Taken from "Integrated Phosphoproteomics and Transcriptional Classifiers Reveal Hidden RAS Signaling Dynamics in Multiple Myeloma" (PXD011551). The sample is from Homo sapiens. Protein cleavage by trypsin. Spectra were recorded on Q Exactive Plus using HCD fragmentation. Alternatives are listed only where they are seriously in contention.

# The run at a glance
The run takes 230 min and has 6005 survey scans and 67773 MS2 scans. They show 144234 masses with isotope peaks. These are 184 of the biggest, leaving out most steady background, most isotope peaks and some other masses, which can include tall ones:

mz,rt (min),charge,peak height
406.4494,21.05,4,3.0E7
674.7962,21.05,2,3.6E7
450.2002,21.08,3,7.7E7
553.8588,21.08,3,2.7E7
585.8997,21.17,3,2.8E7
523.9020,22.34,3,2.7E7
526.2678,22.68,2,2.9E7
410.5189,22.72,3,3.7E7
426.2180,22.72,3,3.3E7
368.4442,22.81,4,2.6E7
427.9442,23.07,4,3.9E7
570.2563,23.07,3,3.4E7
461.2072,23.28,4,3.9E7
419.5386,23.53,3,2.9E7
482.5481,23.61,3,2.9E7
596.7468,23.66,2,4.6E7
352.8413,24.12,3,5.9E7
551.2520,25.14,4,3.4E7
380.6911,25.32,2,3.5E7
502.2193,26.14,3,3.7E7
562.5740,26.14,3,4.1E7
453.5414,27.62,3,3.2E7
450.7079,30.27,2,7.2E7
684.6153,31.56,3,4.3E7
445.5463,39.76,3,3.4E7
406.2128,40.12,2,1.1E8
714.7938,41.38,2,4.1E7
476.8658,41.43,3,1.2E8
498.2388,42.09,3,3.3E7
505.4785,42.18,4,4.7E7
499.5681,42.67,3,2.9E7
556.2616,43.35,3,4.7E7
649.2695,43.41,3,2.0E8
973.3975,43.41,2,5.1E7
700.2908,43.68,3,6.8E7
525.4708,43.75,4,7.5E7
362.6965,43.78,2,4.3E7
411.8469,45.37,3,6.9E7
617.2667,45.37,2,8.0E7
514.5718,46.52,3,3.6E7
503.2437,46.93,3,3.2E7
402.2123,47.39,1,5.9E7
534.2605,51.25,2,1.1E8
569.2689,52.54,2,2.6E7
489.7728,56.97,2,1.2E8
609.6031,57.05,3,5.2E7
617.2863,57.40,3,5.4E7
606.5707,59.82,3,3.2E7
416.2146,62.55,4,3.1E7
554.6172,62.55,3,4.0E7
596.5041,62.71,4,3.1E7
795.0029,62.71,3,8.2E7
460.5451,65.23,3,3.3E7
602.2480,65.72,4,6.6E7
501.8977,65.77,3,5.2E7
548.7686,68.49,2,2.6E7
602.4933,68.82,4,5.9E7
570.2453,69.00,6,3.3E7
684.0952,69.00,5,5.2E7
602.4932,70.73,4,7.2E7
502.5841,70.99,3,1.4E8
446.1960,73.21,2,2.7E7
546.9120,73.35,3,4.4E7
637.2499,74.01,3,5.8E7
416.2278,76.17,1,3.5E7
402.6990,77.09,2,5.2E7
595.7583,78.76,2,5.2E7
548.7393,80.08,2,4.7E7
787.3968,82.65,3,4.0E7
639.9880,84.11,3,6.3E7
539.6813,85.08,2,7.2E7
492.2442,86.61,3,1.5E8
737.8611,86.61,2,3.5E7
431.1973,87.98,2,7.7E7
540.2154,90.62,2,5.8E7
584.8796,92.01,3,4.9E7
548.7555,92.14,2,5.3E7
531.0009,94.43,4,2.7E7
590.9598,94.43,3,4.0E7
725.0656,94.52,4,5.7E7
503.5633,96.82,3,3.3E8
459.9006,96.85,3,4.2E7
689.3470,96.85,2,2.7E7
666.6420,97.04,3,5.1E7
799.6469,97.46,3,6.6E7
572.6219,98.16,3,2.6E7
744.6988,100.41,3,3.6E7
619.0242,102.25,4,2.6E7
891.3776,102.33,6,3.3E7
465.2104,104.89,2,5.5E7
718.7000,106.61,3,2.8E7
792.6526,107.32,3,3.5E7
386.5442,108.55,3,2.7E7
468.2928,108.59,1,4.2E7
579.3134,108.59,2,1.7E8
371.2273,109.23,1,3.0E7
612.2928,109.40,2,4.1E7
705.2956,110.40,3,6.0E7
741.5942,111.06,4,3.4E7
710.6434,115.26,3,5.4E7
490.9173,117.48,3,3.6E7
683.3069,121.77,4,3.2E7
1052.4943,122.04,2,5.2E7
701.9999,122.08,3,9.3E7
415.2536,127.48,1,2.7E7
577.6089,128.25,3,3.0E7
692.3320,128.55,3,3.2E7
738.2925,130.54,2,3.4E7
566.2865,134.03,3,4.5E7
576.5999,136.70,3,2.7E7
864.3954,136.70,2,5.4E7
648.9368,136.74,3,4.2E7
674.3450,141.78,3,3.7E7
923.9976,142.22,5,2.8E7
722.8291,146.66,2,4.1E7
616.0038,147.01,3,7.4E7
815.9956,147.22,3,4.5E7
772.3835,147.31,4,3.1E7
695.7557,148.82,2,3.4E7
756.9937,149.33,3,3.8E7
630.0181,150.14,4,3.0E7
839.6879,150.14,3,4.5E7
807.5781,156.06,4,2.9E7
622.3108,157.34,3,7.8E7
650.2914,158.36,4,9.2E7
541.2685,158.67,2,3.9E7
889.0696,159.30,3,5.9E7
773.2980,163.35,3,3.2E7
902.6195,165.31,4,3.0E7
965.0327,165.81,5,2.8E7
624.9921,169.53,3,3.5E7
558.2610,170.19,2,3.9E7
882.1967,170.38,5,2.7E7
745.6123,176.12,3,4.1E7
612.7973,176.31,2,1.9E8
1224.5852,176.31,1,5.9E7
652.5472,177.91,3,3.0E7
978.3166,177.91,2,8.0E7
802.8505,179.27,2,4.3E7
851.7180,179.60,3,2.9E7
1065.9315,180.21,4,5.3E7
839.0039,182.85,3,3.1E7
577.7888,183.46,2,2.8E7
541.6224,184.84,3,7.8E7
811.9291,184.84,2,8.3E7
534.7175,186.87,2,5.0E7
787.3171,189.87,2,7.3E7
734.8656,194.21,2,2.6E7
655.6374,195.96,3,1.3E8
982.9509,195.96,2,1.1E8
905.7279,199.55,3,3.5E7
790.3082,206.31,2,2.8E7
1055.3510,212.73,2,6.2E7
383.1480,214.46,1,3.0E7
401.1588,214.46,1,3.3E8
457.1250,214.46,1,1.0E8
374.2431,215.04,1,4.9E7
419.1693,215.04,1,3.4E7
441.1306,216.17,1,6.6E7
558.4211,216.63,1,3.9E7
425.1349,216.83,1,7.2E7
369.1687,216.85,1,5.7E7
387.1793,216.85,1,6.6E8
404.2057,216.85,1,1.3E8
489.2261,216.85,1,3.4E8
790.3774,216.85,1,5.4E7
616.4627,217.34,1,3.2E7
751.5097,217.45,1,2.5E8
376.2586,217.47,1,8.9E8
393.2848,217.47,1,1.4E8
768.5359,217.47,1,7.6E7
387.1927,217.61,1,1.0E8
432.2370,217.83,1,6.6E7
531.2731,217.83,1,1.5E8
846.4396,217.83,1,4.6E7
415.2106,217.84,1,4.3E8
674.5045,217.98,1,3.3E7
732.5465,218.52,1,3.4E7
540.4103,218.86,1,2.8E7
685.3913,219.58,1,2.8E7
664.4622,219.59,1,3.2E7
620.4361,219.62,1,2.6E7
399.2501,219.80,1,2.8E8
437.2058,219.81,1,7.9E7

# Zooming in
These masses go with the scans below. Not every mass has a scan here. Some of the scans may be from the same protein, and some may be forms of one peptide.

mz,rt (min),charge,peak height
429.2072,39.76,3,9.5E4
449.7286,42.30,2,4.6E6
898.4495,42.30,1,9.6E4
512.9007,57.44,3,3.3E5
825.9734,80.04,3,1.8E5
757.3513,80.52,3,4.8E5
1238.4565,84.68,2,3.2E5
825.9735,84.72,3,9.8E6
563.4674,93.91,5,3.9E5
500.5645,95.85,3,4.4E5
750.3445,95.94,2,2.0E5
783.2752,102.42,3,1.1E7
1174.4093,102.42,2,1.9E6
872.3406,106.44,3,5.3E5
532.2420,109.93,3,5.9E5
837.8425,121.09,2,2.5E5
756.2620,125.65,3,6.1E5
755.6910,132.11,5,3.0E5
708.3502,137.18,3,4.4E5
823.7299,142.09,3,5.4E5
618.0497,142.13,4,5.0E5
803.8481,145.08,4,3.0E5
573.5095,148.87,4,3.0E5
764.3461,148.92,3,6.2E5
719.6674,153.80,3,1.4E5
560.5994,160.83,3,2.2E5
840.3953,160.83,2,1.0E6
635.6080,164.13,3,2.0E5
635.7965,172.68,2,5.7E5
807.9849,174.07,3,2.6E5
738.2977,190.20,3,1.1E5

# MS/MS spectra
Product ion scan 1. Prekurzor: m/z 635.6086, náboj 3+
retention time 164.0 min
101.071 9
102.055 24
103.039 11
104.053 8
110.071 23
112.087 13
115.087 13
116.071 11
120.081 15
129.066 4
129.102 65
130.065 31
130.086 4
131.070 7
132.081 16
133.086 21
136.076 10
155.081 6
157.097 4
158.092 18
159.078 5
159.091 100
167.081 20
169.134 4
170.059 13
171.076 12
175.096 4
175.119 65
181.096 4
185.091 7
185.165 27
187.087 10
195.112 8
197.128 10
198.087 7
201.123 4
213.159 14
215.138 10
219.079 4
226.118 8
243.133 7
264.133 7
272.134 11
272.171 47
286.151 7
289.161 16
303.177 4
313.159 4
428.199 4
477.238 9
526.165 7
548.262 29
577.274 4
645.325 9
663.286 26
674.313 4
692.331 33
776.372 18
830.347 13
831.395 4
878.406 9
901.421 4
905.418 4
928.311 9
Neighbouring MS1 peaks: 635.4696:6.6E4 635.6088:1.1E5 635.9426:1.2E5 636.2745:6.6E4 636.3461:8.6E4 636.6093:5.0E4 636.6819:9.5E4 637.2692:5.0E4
Marked peaks:
mz,ion
175.12,y1
303.18,y2
548.26,y4
663.29,y5
776.37,y6
905.42,y7
158.09,y1-NH3
286.15,y2-NH3
101.07,Q immonium
102.06,E immonium
104.05,M immonium
112.09,R-NH3 immonium
Best candidate: TDKTMT(ph)ELEIDMNQR
P(correct): 80%
Other contenders: TDKT(ph)MTELEIDMNQR (prob. 15%)
These differ only in where the modification sits.

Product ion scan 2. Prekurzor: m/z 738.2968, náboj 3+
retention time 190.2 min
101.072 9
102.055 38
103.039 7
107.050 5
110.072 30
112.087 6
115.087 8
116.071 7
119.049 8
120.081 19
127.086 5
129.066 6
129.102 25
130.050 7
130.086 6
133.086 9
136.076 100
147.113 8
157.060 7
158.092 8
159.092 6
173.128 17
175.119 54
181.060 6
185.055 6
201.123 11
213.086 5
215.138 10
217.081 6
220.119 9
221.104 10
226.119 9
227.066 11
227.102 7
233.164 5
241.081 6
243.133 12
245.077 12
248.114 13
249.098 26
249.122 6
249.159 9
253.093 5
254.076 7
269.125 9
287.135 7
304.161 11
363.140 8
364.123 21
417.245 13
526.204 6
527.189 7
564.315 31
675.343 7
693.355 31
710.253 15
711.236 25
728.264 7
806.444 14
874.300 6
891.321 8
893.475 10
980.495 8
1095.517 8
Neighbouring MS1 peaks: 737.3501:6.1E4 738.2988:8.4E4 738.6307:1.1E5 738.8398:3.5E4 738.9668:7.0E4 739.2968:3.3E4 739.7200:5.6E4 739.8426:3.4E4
Marked peaks:
mz,ion
175.12,y1
304.16,y2
417.25,y3
564.32,y4
693.36,y5
806.44,y6
893.48,y7
980.50,y8
1095.52,y9
158.09,y1-NH3
287.14,y2-NH3
675.34,y5-H2O
248.11,b2-H2O
249.10,b2-NH3
363.14,b3-H2O
364.12,b3-NH3
526.20,b4-H2O
527.19,b4-NH3
728.26,b6-H3PO4
891.32,b7-H3PO4
101.07,a1
173.13,SL-CO internal
201.12,SL internal
215.14,LE-CO internal
217.08,ED-CO internal
227.07,ED-H2O internal
243.13,LE internal
245.08,ED internal
253.09,HD internal
102.06,E immonium
110.07,H immonium
112.09,R-NH3 immonium
120.08,F immonium
136.08,Y immonium
Best candidate: QHDYS(ph)DYEDSSLEFLER
P(correct): 90%

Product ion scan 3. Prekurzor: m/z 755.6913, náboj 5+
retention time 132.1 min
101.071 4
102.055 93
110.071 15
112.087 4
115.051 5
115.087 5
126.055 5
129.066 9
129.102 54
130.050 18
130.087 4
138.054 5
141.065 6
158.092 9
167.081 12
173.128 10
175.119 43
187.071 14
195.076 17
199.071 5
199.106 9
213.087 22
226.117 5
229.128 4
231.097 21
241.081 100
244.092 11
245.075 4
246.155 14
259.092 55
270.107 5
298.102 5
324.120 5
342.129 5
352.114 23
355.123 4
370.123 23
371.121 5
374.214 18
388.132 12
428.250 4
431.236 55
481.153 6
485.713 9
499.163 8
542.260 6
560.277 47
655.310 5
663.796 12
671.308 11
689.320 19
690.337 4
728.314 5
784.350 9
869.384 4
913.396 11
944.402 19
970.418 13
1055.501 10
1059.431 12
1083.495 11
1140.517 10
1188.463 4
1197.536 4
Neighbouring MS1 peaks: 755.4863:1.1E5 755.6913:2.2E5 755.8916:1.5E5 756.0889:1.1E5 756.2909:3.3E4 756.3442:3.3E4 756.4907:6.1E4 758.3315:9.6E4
Marked peaks:
mz,ion
175.12,y1
246.16,y2
374.21,y4
431.24,y5
560.28,y6
689.32,y7
199.11,b2
655.31,b6
784.35,b7
913.40,b8
970.42,b9
485.71,b9++
1083.50,b10
542.26,b10++
1140.52,b11
1197.54,b12
663.80,b13++
728.31,b14++
158.09,y1-NH3
229.13,y2-NH3
671.31,y7-H2O
944.40,y10-H3PO4
1059.43,y11-H3PO4
1188.46,y12-H3PO4
1055.50,a10
244.09,GGE internal
370.12,EEE-H2O internal
388.13,EEE internal
101.07,Q immonium
102.06,E immonium
112.09,R-NH3 immonium
Best candidate: TPQRGDEEGLGGEEEEEEEEEEEDDS(ph)AEEGGAAR with an M+1 precursor
P(correct): 99%

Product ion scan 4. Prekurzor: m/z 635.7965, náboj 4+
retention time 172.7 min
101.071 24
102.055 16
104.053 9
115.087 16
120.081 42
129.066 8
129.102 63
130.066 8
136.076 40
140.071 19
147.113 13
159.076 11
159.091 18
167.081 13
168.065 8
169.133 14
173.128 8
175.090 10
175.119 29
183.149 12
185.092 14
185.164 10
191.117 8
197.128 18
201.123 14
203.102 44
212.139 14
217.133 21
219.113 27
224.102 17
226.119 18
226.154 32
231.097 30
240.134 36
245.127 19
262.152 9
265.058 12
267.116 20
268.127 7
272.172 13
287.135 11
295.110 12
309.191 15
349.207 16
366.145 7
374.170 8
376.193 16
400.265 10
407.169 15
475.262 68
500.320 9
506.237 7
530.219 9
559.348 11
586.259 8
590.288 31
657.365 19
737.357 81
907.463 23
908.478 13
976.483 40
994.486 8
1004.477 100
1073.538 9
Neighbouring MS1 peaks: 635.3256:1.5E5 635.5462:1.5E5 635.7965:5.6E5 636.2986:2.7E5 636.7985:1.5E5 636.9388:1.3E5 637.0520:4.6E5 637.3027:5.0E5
Marked peaks:
mz,ion
175.12,y1
272.17,y2
400.27,y3
657.37,y6
231.10,b2
203.10,a2
366.15,YMA internal
374.17,PFE internal
102.06,E immonium
104.05,M immonium
120.08,F immonium
136.08,Y immonium
Best candidate: TEYMAFPKPFES(ph)SSSIGAEKPR with an M+1 precursor
P(correct): 20%
Other contenders: TEYMAFPKPFESS(ph)SSIGAEKPR with an M+1 precursor (prob. 20%); TEYMAFPKPFESSS(ph)SIGAEKPR with an M+1 precursor (prob. 15%); TEYMAFPKPFESSSS(ph)IGAEKPR with an M+1 precursor (prob. 15%)
These differ only in where the modification sits.

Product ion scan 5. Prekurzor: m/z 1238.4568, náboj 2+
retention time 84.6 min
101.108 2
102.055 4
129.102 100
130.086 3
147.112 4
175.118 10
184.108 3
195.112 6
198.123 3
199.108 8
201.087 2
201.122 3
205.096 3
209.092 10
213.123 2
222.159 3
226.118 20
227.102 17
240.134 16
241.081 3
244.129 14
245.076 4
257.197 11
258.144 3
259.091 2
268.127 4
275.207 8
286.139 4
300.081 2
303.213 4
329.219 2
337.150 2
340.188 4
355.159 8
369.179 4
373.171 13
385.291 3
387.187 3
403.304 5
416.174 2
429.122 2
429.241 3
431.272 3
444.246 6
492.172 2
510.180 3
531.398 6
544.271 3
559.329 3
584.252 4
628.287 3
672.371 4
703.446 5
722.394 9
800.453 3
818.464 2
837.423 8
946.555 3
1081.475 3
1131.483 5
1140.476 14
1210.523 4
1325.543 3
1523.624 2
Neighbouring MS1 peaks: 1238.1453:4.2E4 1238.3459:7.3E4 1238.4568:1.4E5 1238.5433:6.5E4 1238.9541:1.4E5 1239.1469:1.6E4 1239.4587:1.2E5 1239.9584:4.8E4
Marked peaks:
mz,ion
175.12,y1
303.21,y2
431.27,y3
559.33,y4
722.39,y5
837.42,y6
1081.48,y8
1210.52,y9
1325.54,y10
329.22,b3
444.25,b4
1523.62,y12-H3PO4
198.12,b2-H2O
199.11,b2-NH3
628.29,b6-H3PO4
101.11,a1
102.06,E immonium
Best candidate: KSLDS(ph)DES(ph)EDEEDDYQQKR
P(correct): 99%

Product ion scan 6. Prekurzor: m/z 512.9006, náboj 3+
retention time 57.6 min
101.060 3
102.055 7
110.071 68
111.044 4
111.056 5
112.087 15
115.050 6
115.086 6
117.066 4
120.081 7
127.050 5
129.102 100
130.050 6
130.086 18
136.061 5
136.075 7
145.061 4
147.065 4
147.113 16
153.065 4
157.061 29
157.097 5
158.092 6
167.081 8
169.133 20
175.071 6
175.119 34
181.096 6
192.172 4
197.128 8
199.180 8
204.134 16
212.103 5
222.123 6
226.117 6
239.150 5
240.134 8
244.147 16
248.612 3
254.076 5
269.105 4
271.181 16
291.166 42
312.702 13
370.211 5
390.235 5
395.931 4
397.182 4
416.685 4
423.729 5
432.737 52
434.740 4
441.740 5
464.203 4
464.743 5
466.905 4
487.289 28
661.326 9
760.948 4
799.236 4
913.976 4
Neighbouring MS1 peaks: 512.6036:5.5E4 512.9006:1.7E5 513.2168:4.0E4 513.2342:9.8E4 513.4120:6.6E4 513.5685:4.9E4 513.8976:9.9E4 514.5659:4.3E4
Marked peaks:
mz,ion
147.11,y1
204.13,y2
291.17,y3
390.24,y4
487.29,y5
244.15,y5++
434.74,y8++
129.10,y1-H2O
130.09,y1-NH3
110.07,H immonium
Best candidate: DS(ph)SGNKIMHPVSGK
P(correct): 50%
Other contenders: DSS(ph)GNKIMHPVSGK (prob. 40%)
These differ only in where the modification sits.

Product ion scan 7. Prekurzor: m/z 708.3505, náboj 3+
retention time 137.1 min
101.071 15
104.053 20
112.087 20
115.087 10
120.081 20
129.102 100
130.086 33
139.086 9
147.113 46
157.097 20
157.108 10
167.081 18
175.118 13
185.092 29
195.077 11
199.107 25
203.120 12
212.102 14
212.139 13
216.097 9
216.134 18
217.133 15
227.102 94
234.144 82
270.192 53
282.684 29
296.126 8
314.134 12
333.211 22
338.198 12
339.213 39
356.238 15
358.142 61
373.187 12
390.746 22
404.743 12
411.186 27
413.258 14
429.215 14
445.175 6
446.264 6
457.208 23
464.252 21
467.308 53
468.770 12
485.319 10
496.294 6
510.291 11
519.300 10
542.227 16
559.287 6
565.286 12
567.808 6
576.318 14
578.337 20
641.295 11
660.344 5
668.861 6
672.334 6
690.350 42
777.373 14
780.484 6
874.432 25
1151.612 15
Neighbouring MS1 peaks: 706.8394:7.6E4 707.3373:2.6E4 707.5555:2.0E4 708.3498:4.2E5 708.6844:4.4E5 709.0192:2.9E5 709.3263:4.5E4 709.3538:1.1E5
Marked peaks:
mz,ion
147.11,y1
234.14,y2
333.21,y3
464.25,y4
690.35,y6
777.37,y7
874.43,y8
270.19,b2
565.29,b4
129.10,y1-H2O
130.09,y1-NH3
216.13,y2-H2O
672.33,y6-H2O
339.21,b3-H3PO4
467.31,b4-H3PO4
282.68,b5-H3PO4++
404.74,b7-H3PO4++
468.77,b8-H3PO4++
519.30,b9-H3PO4++
576.32,b10-H3PO4++
157.10,PS-CO internal
167.08,PS-H2O internal
185.09,PS internal
199.11,PE-CO internal
212.10,NP internal
216.10,TN internal
227.10,PE internal
314.13,SPE internal
358.14,PEM internal
373.19,PFQ internal
411.19,PSPE internal
445.18,SPEM internal
457.21,PEMV internal
542.23,PSPEM internal
641.30,PSPEMV internal
101.07,Q immonium
104.05,M immonium
112.09,R-NH3 immonium
120.08,F immonium
Best candidate: RLS(ph)KPPFQTNPSPEMVSK
P(correct): 99%

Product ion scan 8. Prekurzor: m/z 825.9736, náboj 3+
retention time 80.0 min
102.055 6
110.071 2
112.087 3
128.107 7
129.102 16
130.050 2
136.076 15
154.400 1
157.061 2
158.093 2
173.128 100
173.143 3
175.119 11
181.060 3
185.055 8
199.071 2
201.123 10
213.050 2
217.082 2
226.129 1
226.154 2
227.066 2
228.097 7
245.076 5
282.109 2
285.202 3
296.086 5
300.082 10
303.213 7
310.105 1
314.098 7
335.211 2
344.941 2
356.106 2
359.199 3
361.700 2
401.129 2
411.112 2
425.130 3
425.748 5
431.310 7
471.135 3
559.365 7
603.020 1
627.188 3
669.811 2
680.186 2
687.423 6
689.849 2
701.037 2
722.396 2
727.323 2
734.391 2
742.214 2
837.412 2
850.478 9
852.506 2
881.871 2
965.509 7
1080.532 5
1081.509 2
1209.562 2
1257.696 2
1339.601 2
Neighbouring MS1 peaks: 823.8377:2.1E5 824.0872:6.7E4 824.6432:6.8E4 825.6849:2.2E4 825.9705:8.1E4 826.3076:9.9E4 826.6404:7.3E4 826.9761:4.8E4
Marked peaks:
mz,ion
303.21,y2
431.31,y3
559.37,y4
687.42,y5
850.48,y6
425.75,y6++
965.51,y7
1080.53,y8
1209.56,y9
669.81,y10++
727.32,y11++
201.12,b2
129.10,y1-H2O
285.20,y2-H2O
173.13,a2
217.08,DE-CO internal
227.07,DE-H2O internal
245.08,DE internal
102.06,E immonium
112.09,R-NH3 immonium
136.08,Y immonium
Best candidate: SLDS(ph)DES(ph)EDEEDDYQQKRK
P(correct): 85%
Other contenders: S(ph)LDS(ph)DESEDEEDDYQQKRK (prob. 5%); S(ph)LDSDES(ph)EDEEDDYQQKRK (prob. 5%)
These differ only in where the modification sits.

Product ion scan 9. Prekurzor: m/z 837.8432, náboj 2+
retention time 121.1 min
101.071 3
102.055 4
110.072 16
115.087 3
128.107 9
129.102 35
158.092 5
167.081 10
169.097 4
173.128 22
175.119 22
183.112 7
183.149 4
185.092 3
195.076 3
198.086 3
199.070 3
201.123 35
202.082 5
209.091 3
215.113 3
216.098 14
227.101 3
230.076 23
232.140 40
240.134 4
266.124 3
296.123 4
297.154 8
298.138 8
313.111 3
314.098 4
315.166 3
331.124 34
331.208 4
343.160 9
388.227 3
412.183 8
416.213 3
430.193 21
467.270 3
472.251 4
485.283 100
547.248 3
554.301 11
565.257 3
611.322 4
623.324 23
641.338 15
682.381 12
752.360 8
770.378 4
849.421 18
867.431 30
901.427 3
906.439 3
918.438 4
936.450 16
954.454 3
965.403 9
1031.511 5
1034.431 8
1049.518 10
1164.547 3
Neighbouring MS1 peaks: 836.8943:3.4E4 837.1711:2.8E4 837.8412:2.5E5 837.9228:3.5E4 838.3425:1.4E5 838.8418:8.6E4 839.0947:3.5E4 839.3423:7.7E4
Marked peaks:
mz,ion
175.12,y1
232.14,y2
331.21,y3
388.23,y4
485.28,y5
965.40,y9
201.12,b2
315.17,b3
430.19,b4
158.09,y1-NH3
215.11,y2-NH3
554.30,y6-H3PO4
641.34,y7-H3PO4
770.38,y8-H3PO4
867.43,y9-H3PO4
1034.43,y10-H3PO4
183.11,b2-H2O
297.15,b3-H2O
298.14,b3-NH3
412.18,b4-H2O
173.13,a2
198.09,TN-H2O internal
202.08,ND-CO internal
209.09,PE-H2O internal
216.10,TN internal
227.10,PE internal
230.08,ND internal
313.11,TND-H2O internal
331.12,TND internal
343.16,NDI internal
102.06,E immonium
Best candidate: VTNDIS(ph)PESS(ph)PGVGR
P(correct): 98%

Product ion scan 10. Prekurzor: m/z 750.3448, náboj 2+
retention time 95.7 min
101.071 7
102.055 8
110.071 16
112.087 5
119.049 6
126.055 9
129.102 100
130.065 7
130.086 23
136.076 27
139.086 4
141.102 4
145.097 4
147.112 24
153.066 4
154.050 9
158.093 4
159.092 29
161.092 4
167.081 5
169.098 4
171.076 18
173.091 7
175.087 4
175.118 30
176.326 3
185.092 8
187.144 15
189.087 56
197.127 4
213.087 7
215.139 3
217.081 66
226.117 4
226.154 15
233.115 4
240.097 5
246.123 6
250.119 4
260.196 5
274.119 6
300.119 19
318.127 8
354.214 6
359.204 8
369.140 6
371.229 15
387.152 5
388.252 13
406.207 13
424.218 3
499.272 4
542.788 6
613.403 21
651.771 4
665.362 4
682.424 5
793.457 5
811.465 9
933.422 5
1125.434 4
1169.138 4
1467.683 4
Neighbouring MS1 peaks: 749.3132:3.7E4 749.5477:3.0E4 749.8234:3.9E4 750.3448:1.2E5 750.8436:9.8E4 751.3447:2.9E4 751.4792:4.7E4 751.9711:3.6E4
Marked peaks:
mz,ion
147.11,y1
260.20,y2
388.25,y3
613.40,y5
217.08,b2
318.13,b3
129.10,y1-H2O
130.09,y1-NH3
371.23,y3-NH3
682.42,y6-H3PO4
811.47,y7-H3PO4
499.27,y8-H3PO4++
542.79,y9-H3PO4++
300.12,b3-H2O
387.15,b4-H2O
189.09,a2
226.15,PK internal
246.12,SW-CO internal
274.12,SW internal
354.21,PKQ internal
101.07,Q immonium
102.06,E immonium
159.09,W immonium
Best candidate: SETSWES(ph)PKQIK
P(correct): 98%

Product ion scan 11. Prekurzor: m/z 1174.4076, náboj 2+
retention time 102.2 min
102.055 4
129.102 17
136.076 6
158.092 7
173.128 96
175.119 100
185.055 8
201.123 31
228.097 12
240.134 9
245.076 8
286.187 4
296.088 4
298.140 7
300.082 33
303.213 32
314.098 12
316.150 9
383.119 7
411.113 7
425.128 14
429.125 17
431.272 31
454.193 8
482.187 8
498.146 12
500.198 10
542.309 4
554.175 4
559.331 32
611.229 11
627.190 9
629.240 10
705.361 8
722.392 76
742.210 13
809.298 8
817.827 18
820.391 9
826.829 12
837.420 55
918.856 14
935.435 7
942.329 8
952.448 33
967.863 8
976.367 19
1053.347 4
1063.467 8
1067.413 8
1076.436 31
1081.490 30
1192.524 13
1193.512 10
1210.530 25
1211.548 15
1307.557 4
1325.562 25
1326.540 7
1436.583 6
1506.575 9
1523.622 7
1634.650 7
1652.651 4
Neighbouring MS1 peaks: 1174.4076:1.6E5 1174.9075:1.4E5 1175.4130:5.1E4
Relative to scan 8, the neutral mass is about 128.10 Da lighter. The peaks in common include that scan's b2. Moved by the same mass: that scan's y2 to 175.12 (y1 here), y3 to 303.21 (y2 here), y4 to 431.27 (y3 here), y5 to 559.33 (y4 here), y6 to 722.39 (y5 here).
Marked peaks:
mz,ion
175.12,y1
303.21,y2
431.27,y3
559.33,y4
722.39,y5
837.42,y6
952.45,y7
1081.49,y8
1210.53,y9
1325.56,y10
201.12,b2
316.15,b3
158.09,y1-NH3
286.19,y2-NH3
542.31,y4-NH3
705.36,y5-NH3
820.39,y6-NH3
1192.52,y9-H2O
1193.51,y9-NH3
1307.56,y10-H2O
1436.58,y11-H2O
1523.62,y12-H3PO4
1652.65,y13-H3PO4
826.83,y13-H3PO4++
298.14,b3-H2O
500.20,b5-H3PO4
629.24,b6-H3PO4
173.13,a2
245.08,DE internal
102.06,E immonium
136.08,Y immonium
Best candidate: SLDS(ph)DES(ph)EDEEDDYQQKR
P(correct): 99%

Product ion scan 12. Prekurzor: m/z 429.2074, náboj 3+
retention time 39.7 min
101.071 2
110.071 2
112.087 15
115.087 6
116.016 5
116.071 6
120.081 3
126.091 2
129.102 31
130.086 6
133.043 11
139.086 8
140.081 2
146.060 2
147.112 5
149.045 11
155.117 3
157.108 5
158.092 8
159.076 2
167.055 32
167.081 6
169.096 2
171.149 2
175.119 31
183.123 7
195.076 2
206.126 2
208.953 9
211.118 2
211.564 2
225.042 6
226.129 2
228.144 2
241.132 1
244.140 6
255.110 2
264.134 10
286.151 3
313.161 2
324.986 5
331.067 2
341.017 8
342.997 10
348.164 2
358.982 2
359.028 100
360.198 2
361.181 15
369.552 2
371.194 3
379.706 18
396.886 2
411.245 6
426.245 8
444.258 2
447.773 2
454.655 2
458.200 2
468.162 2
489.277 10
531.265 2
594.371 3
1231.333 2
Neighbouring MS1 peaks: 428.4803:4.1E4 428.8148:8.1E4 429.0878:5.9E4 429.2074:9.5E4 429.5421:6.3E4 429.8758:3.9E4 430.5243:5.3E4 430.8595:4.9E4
Marked peaks:
mz,ion
175.12,y1
361.18,y3
489.28,y4
348.16,y8+++
244.14,b2
157.11,y1-H2O
158.09,y1-NH3
286.15,y2-H2O
226.13,b2-H2O
313.16,b3-H3PO4
426.25,b4-H3PO4
112.09,R-NH3 immonium
133.04,C(cam) immonium
Best candidate: RSS(ph)LC(cam)LKGER
P(correct): 90%
Other contenders: RS(ph)SLC(cam)LKGER (prob. 10%)
These differ only in where the modification sits.

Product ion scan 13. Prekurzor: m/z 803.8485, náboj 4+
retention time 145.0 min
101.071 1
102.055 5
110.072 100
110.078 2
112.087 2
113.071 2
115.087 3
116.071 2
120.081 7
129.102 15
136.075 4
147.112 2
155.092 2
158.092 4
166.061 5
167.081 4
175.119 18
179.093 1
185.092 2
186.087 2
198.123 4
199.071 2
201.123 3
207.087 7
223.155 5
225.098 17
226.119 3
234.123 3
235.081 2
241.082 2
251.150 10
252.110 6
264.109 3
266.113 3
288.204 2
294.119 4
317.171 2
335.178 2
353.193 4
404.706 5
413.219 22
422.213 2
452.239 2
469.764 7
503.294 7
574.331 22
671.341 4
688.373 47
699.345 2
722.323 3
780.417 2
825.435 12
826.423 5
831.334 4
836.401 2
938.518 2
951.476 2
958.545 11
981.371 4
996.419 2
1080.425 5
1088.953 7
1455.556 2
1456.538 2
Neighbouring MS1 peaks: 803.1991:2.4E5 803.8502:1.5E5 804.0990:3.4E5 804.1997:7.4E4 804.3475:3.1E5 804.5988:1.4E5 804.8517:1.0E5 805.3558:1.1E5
Marked peaks:
mz,ion
175.12,y1
288.20,y2
503.29,y4
574.33,y5
688.37,y6
825.44,y7
413.22,y7++
938.52,y8
469.76,y8++
353.19,b3
1080.43,b19++
158.09,y1-NH3
671.34,y6-NH3
404.71,y7-NH3++
198.12,b2-H2O
335.18,b3-H2O
422.21,b4-H3PO4
722.32,b7-H3PO4
1088.95,b20-H3PO4++
186.09,AN internal
207.09,SH-H2O internal
223.16,LH-CO internal
225.10,SH internal
251.15,LH internal
252.11,HN internal
102.06,E immonium
110.07,H immonium
112.09,R-NH3 immonium
120.08,F immonium
Best candidate: KSHS(ph)ANDSEEFFREDDGGADLHNATNLR
P(correct): 55%
Other contenders: KS(ph)HSANDSEEFFREDDGGADLHNATNLR (prob. 20%); KSHSANDS(ph)EEFFREDDGGADLHNATNLR (prob. 10%)
These differ only in where the modification sits.

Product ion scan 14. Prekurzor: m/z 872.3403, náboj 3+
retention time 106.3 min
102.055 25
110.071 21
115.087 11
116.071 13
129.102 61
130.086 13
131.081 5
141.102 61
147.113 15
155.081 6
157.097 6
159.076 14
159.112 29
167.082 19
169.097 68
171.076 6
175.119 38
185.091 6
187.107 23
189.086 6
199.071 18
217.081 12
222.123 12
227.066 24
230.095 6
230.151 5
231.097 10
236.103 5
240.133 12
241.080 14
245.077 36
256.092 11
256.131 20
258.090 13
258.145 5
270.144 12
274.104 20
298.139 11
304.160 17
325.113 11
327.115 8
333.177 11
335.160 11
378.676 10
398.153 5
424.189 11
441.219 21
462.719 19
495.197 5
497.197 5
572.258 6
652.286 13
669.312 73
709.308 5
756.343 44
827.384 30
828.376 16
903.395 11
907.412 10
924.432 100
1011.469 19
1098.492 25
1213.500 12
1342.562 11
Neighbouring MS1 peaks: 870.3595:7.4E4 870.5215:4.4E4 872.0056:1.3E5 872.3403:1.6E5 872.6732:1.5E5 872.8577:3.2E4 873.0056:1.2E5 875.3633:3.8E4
Marked peaks:
mz,ion
175.12,y1
304.16,y2
441.22,y3
572.26,y4
669.31,y5
335.16,y5++
756.34,y6
378.68,y6++
827.38,y7
924.43,y8
462.72,y8++
1011.47,y9
1098.49,y10
1342.56,y12
187.11,b2
424.19,y3-NH3
652.29,y5-NH3
907.41,y8-NH3
169.10,b2-H2O
270.14,b3-H2O
159.11,a2
131.08,TG-CO internal
157.10,SP-CO internal
159.08,TG internal
167.08,SP-H2O internal
171.08,ST-H2O internal
185.09,SP internal
189.09,ST internal
199.07,DT-H2O internal
217.08,DT internal
227.07,ED-H2O internal
230.10,PC(cam)-CO internal
231.10,TE internal
245.08,ED internal
256.09,TGD-H2O internal
256.13,SPA internal
258.09,PC(cam) internal
274.10,TGD internal
495.20,PMHE internal
102.06,E immonium
110.07,H immonium
Best candidate: VSTGDTS(ph)PC(cam)GTEEDSSPASPMHER with an M+1 precursor
P(correct): 75%
Other contenders: VSTGDT(ph)SPC(cam)GTEEDSSPASPMHER with an M+1 precursor (prob. 15%); VSTGDTSPC(cam)GT(ph)EEDSSPASPMHER with an M+1 precursor (prob. 5%)
These differ only in where the modification sits.

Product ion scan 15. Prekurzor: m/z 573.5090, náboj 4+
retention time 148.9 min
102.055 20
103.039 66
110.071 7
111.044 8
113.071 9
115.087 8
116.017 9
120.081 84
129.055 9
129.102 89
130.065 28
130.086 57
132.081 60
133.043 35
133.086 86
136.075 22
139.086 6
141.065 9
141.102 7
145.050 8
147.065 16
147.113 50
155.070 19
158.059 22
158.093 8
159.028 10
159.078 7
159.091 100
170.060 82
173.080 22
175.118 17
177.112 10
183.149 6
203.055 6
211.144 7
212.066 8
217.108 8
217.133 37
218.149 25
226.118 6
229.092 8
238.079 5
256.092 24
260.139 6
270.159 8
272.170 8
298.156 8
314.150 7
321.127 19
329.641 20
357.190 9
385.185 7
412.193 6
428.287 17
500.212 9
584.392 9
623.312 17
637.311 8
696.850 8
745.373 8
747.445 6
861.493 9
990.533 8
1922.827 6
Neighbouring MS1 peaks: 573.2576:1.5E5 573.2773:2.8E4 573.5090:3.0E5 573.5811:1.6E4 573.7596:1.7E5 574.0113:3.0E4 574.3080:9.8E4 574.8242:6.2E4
Marked peaks:
mz,ion
147.11,y1
218.15,y2
428.29,y4
584.39,y5
747.45,y6
861.49,y7
990.53,y8
158.09,b2++
129.10,y1-H2O
130.09,y1-NH3
623.31,y11-H3PO4++
696.85,y12-H3PO4++
745.37,y13-H3PO4++
298.16,b2-NH3
412.19,b3-NH3
357.19,KNN internal
102.06,E immonium
120.08,F immonium
133.04,C(cam) immonium
136.08,Y immonium
159.09,W immonium
Best candidate: WKNNC(cam)PFS(ph)ADENYRPLAK with an M+1 precursor
P(correct): 98%

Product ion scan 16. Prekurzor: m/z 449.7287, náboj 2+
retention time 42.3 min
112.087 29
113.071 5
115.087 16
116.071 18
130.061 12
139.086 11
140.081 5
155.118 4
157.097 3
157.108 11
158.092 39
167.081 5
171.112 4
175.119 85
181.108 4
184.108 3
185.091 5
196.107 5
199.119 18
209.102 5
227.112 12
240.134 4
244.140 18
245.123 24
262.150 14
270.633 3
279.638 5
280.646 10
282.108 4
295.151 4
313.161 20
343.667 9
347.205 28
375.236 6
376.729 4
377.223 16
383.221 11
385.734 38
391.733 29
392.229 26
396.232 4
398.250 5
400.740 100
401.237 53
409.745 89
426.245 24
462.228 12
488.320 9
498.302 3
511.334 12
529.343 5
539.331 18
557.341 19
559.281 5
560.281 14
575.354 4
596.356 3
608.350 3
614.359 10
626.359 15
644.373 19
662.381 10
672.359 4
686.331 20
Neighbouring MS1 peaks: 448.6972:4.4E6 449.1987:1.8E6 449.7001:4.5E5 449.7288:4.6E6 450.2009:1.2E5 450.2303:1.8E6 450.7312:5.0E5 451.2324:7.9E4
Marked peaks:
mz,ion
175.12,y1
262.15,y2
375.24,y3
488.32,y4
244.14,b2
157.11,y1-H2O
158.09,y1-NH3
245.12,y2-NH3
557.34,y5-H3PO4
644.37,y6-H3PO4
227.11,b2-NH3
313.16,b3-H3PO4
426.25,b4-H3PO4
539.33,b5-H3PO4
626.36,b6-H3PO4
400.74,precursor-H3PO4++
112.09,R-NH3 immonium
Best candidate: RSS(ph)LLSR
P(correct): 90%
Other contenders: RS(ph)SLLSR (prob. 5%)
These differ only in where the modification sits.

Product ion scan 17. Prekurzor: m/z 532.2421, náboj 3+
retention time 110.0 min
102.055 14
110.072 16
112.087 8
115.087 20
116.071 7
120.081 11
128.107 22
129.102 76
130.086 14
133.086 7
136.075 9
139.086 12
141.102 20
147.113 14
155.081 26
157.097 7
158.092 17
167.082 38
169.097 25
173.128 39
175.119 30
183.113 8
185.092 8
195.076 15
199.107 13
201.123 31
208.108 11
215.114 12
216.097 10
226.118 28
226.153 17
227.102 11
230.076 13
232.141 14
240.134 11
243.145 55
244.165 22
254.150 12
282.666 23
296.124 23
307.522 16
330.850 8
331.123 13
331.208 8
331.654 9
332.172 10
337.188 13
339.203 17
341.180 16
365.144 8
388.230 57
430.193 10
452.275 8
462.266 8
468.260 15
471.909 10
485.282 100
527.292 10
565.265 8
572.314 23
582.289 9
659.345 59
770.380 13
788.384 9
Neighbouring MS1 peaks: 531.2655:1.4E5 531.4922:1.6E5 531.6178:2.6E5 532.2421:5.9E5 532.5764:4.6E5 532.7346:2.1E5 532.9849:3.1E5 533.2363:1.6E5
Against scan 9, the neutral mass is about 79.97 Da lighter. Recurring here: scan 9's b2, b4, y1, y2, y3, y4 and y5.
Marked peaks:
mz,ion
175.12,y1
232.14,y2
331.21,y3
388.23,y4
485.28,y5
243.15,y5++
572.31,y6
659.35,y7
788.38,y8
201.12,b2
430.19,b4
158.09,y1-NH3
215.11,y2-NH3
468.26,y5-NH3
770.38,y8-H2O
183.11,b2-H2O
173.13,a2
129.10,GV-CO internal
155.08,PG internal
157.10,GV internal
167.08,SP-H2O internal
185.09,SP internal
199.11,PE-CO internal
216.10,TN internal
227.10,PE internal
230.08,ND internal
254.15,PGV internal
331.12,TND internal
341.18,SPGV internal
102.06,E immonium
112.09,R-NH3 immonium
Best candidate: VTNDIS(ph)PESSPGVGR
P(correct): 99%

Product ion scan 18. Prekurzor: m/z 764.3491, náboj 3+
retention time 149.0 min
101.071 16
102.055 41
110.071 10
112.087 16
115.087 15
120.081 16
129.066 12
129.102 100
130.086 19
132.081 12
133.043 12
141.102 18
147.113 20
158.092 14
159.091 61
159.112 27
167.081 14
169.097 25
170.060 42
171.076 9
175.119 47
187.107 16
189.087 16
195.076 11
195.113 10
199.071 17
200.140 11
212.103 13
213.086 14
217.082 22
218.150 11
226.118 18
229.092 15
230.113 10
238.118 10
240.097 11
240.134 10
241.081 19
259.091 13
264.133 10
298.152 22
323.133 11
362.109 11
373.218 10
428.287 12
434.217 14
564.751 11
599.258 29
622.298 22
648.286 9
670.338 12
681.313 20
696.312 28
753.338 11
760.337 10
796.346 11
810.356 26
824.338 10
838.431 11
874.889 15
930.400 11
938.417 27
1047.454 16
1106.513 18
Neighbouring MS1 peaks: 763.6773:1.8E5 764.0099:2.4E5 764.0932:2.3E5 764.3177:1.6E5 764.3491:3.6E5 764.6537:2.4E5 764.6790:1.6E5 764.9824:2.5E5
Marked peaks:
mz,ion
147.11,y1
218.15,y2
428.29,y4
158.09,b2++
129.10,y1-H2O
130.09,y1-NH3
200.14,y2-H2O
298.15,b2-NH3
930.40,b7-NH3
102.06,E immonium
112.09,R-NH3 immonium
120.08,F immonium
133.04,C(cam) immonium
159.09,W immonium
Best candidate: WKNNC(cam)PFS(ph)ADENYRPLAK with an M+1 precursor
P(correct): 35%
Other contenders: WKNNC(cam)PFSADENY(ph)RPLAK with an M+1 precursor (prob. 20%)
These differ only in where the modification sits.

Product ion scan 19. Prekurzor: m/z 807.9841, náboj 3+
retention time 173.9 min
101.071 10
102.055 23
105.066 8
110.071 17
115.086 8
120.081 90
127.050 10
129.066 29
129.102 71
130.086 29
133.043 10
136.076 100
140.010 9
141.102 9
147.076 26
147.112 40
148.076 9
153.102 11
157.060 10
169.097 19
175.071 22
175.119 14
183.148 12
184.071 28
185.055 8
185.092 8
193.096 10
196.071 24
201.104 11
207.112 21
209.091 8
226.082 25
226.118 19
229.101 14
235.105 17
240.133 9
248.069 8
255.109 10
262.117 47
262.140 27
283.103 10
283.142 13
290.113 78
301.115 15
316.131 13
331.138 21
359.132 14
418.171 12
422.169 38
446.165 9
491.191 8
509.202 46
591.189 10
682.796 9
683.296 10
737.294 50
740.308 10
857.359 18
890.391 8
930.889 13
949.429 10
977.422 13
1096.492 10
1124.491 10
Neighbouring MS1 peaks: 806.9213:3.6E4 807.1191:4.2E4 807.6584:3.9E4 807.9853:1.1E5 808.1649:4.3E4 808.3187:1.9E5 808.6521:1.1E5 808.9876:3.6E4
Marked peaks:
mz,ion
147.11,y1
262.14,y2
422.17,y3
509.20,y4
255.11,y4++
737.29,y6
682.80,y12++
740.31,y13++
857.36,y15++
930.89,y16++
175.07,b2
129.10,y1-H2O
130.09,y1-NH3
491.19,y4-H2O
157.06,b2-H2O
301.12,b4-H3PO4
147.08,a2
141.10,PA-CO internal
169.10,PA internal
185.09,SP internal
201.10,PM-CO internal
207.11,FS-CO internal
229.10,PM internal
235.11,FS internal
248.07,SC(cam) internal
316.13,PMS internal
591.19,PMSC(cam)D internal
120.08,F immonium
133.04,C(cam) immonium
136.08,Y immonium
683.30,y12++ iso1
Best candidate: SSS(ph)GYFSFDTDRSPAPMSC(cam)DK
P(correct): 70%
Other contenders: SS(ph)SGYFSFDTDRSPAPMSC(cam)DK (prob. 15%); S(ph)SSGYFSFDTDRSPAPMSC(cam)DK (prob. 10%)
These differ only in where the modification sits.

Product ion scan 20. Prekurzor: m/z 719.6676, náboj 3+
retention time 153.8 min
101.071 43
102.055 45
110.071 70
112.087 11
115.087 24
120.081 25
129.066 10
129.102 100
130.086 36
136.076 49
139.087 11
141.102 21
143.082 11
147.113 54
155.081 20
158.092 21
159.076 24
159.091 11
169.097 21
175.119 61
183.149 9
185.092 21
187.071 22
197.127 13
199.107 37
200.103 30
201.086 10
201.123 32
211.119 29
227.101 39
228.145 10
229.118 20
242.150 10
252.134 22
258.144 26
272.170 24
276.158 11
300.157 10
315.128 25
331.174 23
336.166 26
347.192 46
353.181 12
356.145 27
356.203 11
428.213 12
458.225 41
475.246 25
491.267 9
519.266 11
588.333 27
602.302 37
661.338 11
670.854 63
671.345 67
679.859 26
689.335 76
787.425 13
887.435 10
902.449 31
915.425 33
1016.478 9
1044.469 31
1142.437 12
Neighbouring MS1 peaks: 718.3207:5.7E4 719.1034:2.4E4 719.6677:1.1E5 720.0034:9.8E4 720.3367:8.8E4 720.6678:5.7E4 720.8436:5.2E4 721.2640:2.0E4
Marked peaks:
mz,ion
147.11,y1
276.16,y2
347.19,y3
475.25,y4
588.33,y5
787.43,y7
902.45,y8
228.15,b2
356.20,b3
519.27,b4
1142.44,b9
129.10,y1-H2O
130.09,y1-NH3
258.14,y2-H2O
458.23,y4-NH3
211.12,b2-NH3
602.30,b5-H2O
689.34,b6-H3PO4
915.43,b8-H3PO4
1044.47,b9-H3PO4
300.16,IDA internal
315.13,DAQ internal
356.15,PEE internal
428.21,IDAQ internal
101.07,Q immonium
102.06,E immonium
112.09,R-NH3 immonium
136.08,Y immonium
Best candidate: ARQYTS(ph)PEEIDAQLQAEK
P(correct): 65%
Other contenders: ARQYT(ph)SPEEIDAQLQAEK (prob. 30%)
These differ only in where the modification sits.

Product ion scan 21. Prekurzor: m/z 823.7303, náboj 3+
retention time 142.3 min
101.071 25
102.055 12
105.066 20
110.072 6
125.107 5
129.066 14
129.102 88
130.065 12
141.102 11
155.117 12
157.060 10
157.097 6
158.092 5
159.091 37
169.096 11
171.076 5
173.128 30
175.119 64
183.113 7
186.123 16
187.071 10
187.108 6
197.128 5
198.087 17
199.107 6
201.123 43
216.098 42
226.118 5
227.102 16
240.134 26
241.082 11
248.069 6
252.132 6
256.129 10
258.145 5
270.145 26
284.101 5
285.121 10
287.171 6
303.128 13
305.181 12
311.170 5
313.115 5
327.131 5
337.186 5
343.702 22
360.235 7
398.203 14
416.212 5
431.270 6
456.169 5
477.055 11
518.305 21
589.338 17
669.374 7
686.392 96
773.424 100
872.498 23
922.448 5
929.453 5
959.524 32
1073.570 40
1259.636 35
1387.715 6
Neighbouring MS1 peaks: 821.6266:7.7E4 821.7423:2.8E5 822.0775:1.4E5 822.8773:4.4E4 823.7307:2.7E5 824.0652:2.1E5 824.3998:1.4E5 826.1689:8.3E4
Marked peaks:
mz,ion
175.12,y1
360.24,y3
431.27,y4
518.31,y5
589.34,y6
686.39,y7
343.70,y7++
773.42,y8
872.50,y9
959.52,y10
1073.57,y11
1259.64,y12
201.12,b2
416.21,b4
158.09,y1-NH3
669.37,y7-NH3
183.11,b2-H2O
270.15,b3-H2O
398.20,b4-H2O
173.13,a2
129.07,AG internal
141.10,PA-CO internal
169.10,PA internal
186.12,GK internal
187.07,GE internal
187.11,SV internal
198.09,SQ-H2O internal
216.10,SQ internal
240.13,EK-H2O internal
256.13,SPA internal
258.15,EK internal
285.12,SSQ-H2O internal
303.13,SSQ internal
101.07,Q immonium
102.06,E immonium
159.09,W immonium
Best candidate: LSSQIS(ph)AGEEKWNSVSPASAGKR
P(correct): 90%
Other contenders: LSS(ph)QISAGEEKWNSVSPASAGKR (prob. 5%)
These differ only in where the modification sits.

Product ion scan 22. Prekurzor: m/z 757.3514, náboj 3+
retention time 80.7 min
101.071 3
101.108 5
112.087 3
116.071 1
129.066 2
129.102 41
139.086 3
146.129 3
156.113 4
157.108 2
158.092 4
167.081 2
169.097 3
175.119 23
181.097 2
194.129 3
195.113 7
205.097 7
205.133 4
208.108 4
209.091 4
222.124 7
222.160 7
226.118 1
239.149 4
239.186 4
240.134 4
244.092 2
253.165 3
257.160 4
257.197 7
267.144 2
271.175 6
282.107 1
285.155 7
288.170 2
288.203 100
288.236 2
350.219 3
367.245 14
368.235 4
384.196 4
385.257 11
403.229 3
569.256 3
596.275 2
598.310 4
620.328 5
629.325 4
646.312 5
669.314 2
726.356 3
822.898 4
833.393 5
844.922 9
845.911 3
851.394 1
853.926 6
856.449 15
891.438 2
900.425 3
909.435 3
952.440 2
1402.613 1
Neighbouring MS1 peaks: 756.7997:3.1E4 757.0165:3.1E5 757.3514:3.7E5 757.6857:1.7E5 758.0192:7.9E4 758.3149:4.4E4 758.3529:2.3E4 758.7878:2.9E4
Marked peaks: none
Best candidate: unknown

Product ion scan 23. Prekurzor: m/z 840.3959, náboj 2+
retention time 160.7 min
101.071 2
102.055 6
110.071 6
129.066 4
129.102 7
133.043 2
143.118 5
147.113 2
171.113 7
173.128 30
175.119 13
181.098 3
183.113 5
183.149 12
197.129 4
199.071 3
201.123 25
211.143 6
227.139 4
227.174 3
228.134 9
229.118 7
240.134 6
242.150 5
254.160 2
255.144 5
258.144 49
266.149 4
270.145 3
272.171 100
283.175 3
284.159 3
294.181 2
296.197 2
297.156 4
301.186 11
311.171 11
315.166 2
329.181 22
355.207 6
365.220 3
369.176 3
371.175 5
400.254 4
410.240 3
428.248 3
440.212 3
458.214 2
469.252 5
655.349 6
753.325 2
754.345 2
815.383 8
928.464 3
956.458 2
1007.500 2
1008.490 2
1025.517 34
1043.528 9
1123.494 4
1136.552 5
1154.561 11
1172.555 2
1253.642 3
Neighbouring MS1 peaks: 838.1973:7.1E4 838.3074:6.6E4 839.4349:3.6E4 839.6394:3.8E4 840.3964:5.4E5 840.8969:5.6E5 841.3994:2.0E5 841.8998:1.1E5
Marked peaks:
mz,ion
175.12,y1
272.17,y2
753.33,y6
1123.49,y9
201.12,b2
258.14,b3
329.18,b4
428.25,b5
254.16,y2-H2O
255.14,y2-NH3
355.21,y3-H3PO4
469.25,y4-H3PO4
655.35,y6-H3PO4
815.38,y7-H3PO4
928.46,y8-H3PO4
1025.52,y9-H3PO4
1154.56,y10-H3PO4
183.11,b2-H2O
240.13,b3-H2O
311.17,b4-H2O
410.24,b5-H2O
173.13,a2
301.19,a4
400.25,a5
101.07,GA-CO internal
129.07,GA internal
143.12,LG-CO internal
171.11,LG internal
183.15,PI-CO internal
211.14,PI internal
228.13,GAV internal
229.12,VE internal
242.15,LGA internal
371.18,PIC(cam) internal
102.06,E immonium
133.04,C(cam) immonium
Best candidate: SLGAVEPIC(cam)SVNT(ph)PR
P(correct): 99%

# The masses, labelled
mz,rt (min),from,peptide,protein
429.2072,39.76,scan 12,RSS(ph)LC(cam)LKGER (site uncertain),ARID4B
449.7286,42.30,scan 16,RSS(ph)LLSR (site uncertain),BCL2L11
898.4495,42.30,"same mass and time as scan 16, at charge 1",RSS(ph)LLSR (site uncertain),BCL2L11
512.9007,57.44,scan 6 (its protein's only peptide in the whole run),DS(ph)SGNKIMHPVSGK (site uncertain),NUDT9 (rests on one peptide)
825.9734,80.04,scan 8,SLDS(ph)DES(ph)EDEEDDYQQKRK (site uncertain),PDAP1
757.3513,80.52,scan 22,no label,-
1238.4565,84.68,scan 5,KSLDS(ph)DES(ph)EDEEDDYQQKR,PDAP1
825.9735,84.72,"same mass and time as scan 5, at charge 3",KSLDS(ph)DES(ph)EDEEDDYQQKR,PDAP1
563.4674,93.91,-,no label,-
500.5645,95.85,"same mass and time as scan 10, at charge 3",SETSWES(ph)PKQIK,MTDH
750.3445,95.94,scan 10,SETSWES(ph)PKQIK,MTDH
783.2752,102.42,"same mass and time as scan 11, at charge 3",SLDS(ph)DES(ph)EDEEDDYQQKR,PDAP1
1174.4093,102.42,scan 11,SLDS(ph)DES(ph)EDEEDDYQQKR,PDAP1
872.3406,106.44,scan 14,VSTGDTS(ph)PC(cam)GTEEDSSPASPMHER with an M+1 precursor (site uncertain),KIAA0930
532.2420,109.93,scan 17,VTNDIS(ph)PESSPGVGR,PCM1
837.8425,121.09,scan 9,VTNDIS(ph)PESS(ph)PGVGR,PCM1
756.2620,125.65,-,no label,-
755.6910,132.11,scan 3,TPQRGDEEGLGGEEEEEEEEEEEDDS(ph)AEEGGAAR with an M+1 precursor,KDM2A
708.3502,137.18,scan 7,RLS(ph)KPPFQTNPSPEMVSK,ARID4B
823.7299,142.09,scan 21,LSSQIS(ph)AGEEKWNSVSPASAGKR (site uncertain),MTDH
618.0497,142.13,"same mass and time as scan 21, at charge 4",LSSQIS(ph)AGEEKWNSVSPASAGKR (site uncertain),MTDH
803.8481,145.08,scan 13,KSHS(ph)ANDSEEFFREDDGGADLHNATNLR (site uncertain),KIAA0930
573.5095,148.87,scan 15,WKNNC(cam)PFS(ph)ADENYRPLAK with an M+1 precursor,PCM1
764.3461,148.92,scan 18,WKNNC(cam)PFS(ph)ADENYRPLAK with an M+1 precursor (only a guess),"PCM1, if the peptide is right"
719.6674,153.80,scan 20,ARQYTS(ph)PEEIDAQLQAEK (site uncertain),PDAP1
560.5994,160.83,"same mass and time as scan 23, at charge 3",SLGAVEPIC(cam)SVNT(ph)PR,PTPN7
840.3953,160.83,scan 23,SLGAVEPIC(cam)SVNT(ph)PR,PTPN7
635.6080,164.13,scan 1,TDKTMT(ph)ELEIDMNQR (site uncertain),USP5
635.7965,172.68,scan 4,TEYMAFPKPFES(ph)SSSIGAEKPR with an M+1 precursor (only a guess),"PCM1, if the peptide is right"
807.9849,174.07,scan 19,SSS(ph)GYFSFDTDRSPAPMSC(cam)DK (site uncertain),BCL2L11
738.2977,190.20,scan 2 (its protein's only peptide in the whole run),QHDYS(ph)DYEDSSLEFLER,PHF20L1 (rests on one peptide)

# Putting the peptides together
- Scans 5, 8, 11 and 20: 4 peptides of 28 kDa heat- and acid-stable phosphoprotein (PDAP1, Q13442). These scans cover residues 14-31 and 56-75 of its 181 residues.
- Scans 7 and 12: 2 peptides of AT-rich interactive domain-containing protein 4B (ARID4B, Q4LE39). These scans cover residues 103-112 and 664-681 of its 1312 residues.
- Scans 9, 15 and 17: 2 peptides of Pericentriolar material 1 protein (PCM1, Q15154). These scans cover residues 60-74 and 953-970 of its 2024 residues. Scans 4 and 18 may belong here too.
- Scans 10 and 21: 2 peptides of Protein LYRIC (MTDH, Q86UE4). These scans cover residues 293-315 and 562-573 of its 582 residues.
- Scans 13 and 14: 2 peptides of Uncharacterized protein KIAA0930 (KIAA0930, Q6ICG6). These scans cover residues 261-284 and 321-348 of its 404 residues.
- Scans 16 and 19: 2 peptides of Bcl-2-like protein 11 (BCL2L11, O43521). These scans cover residues 85-112 of its 198 residues.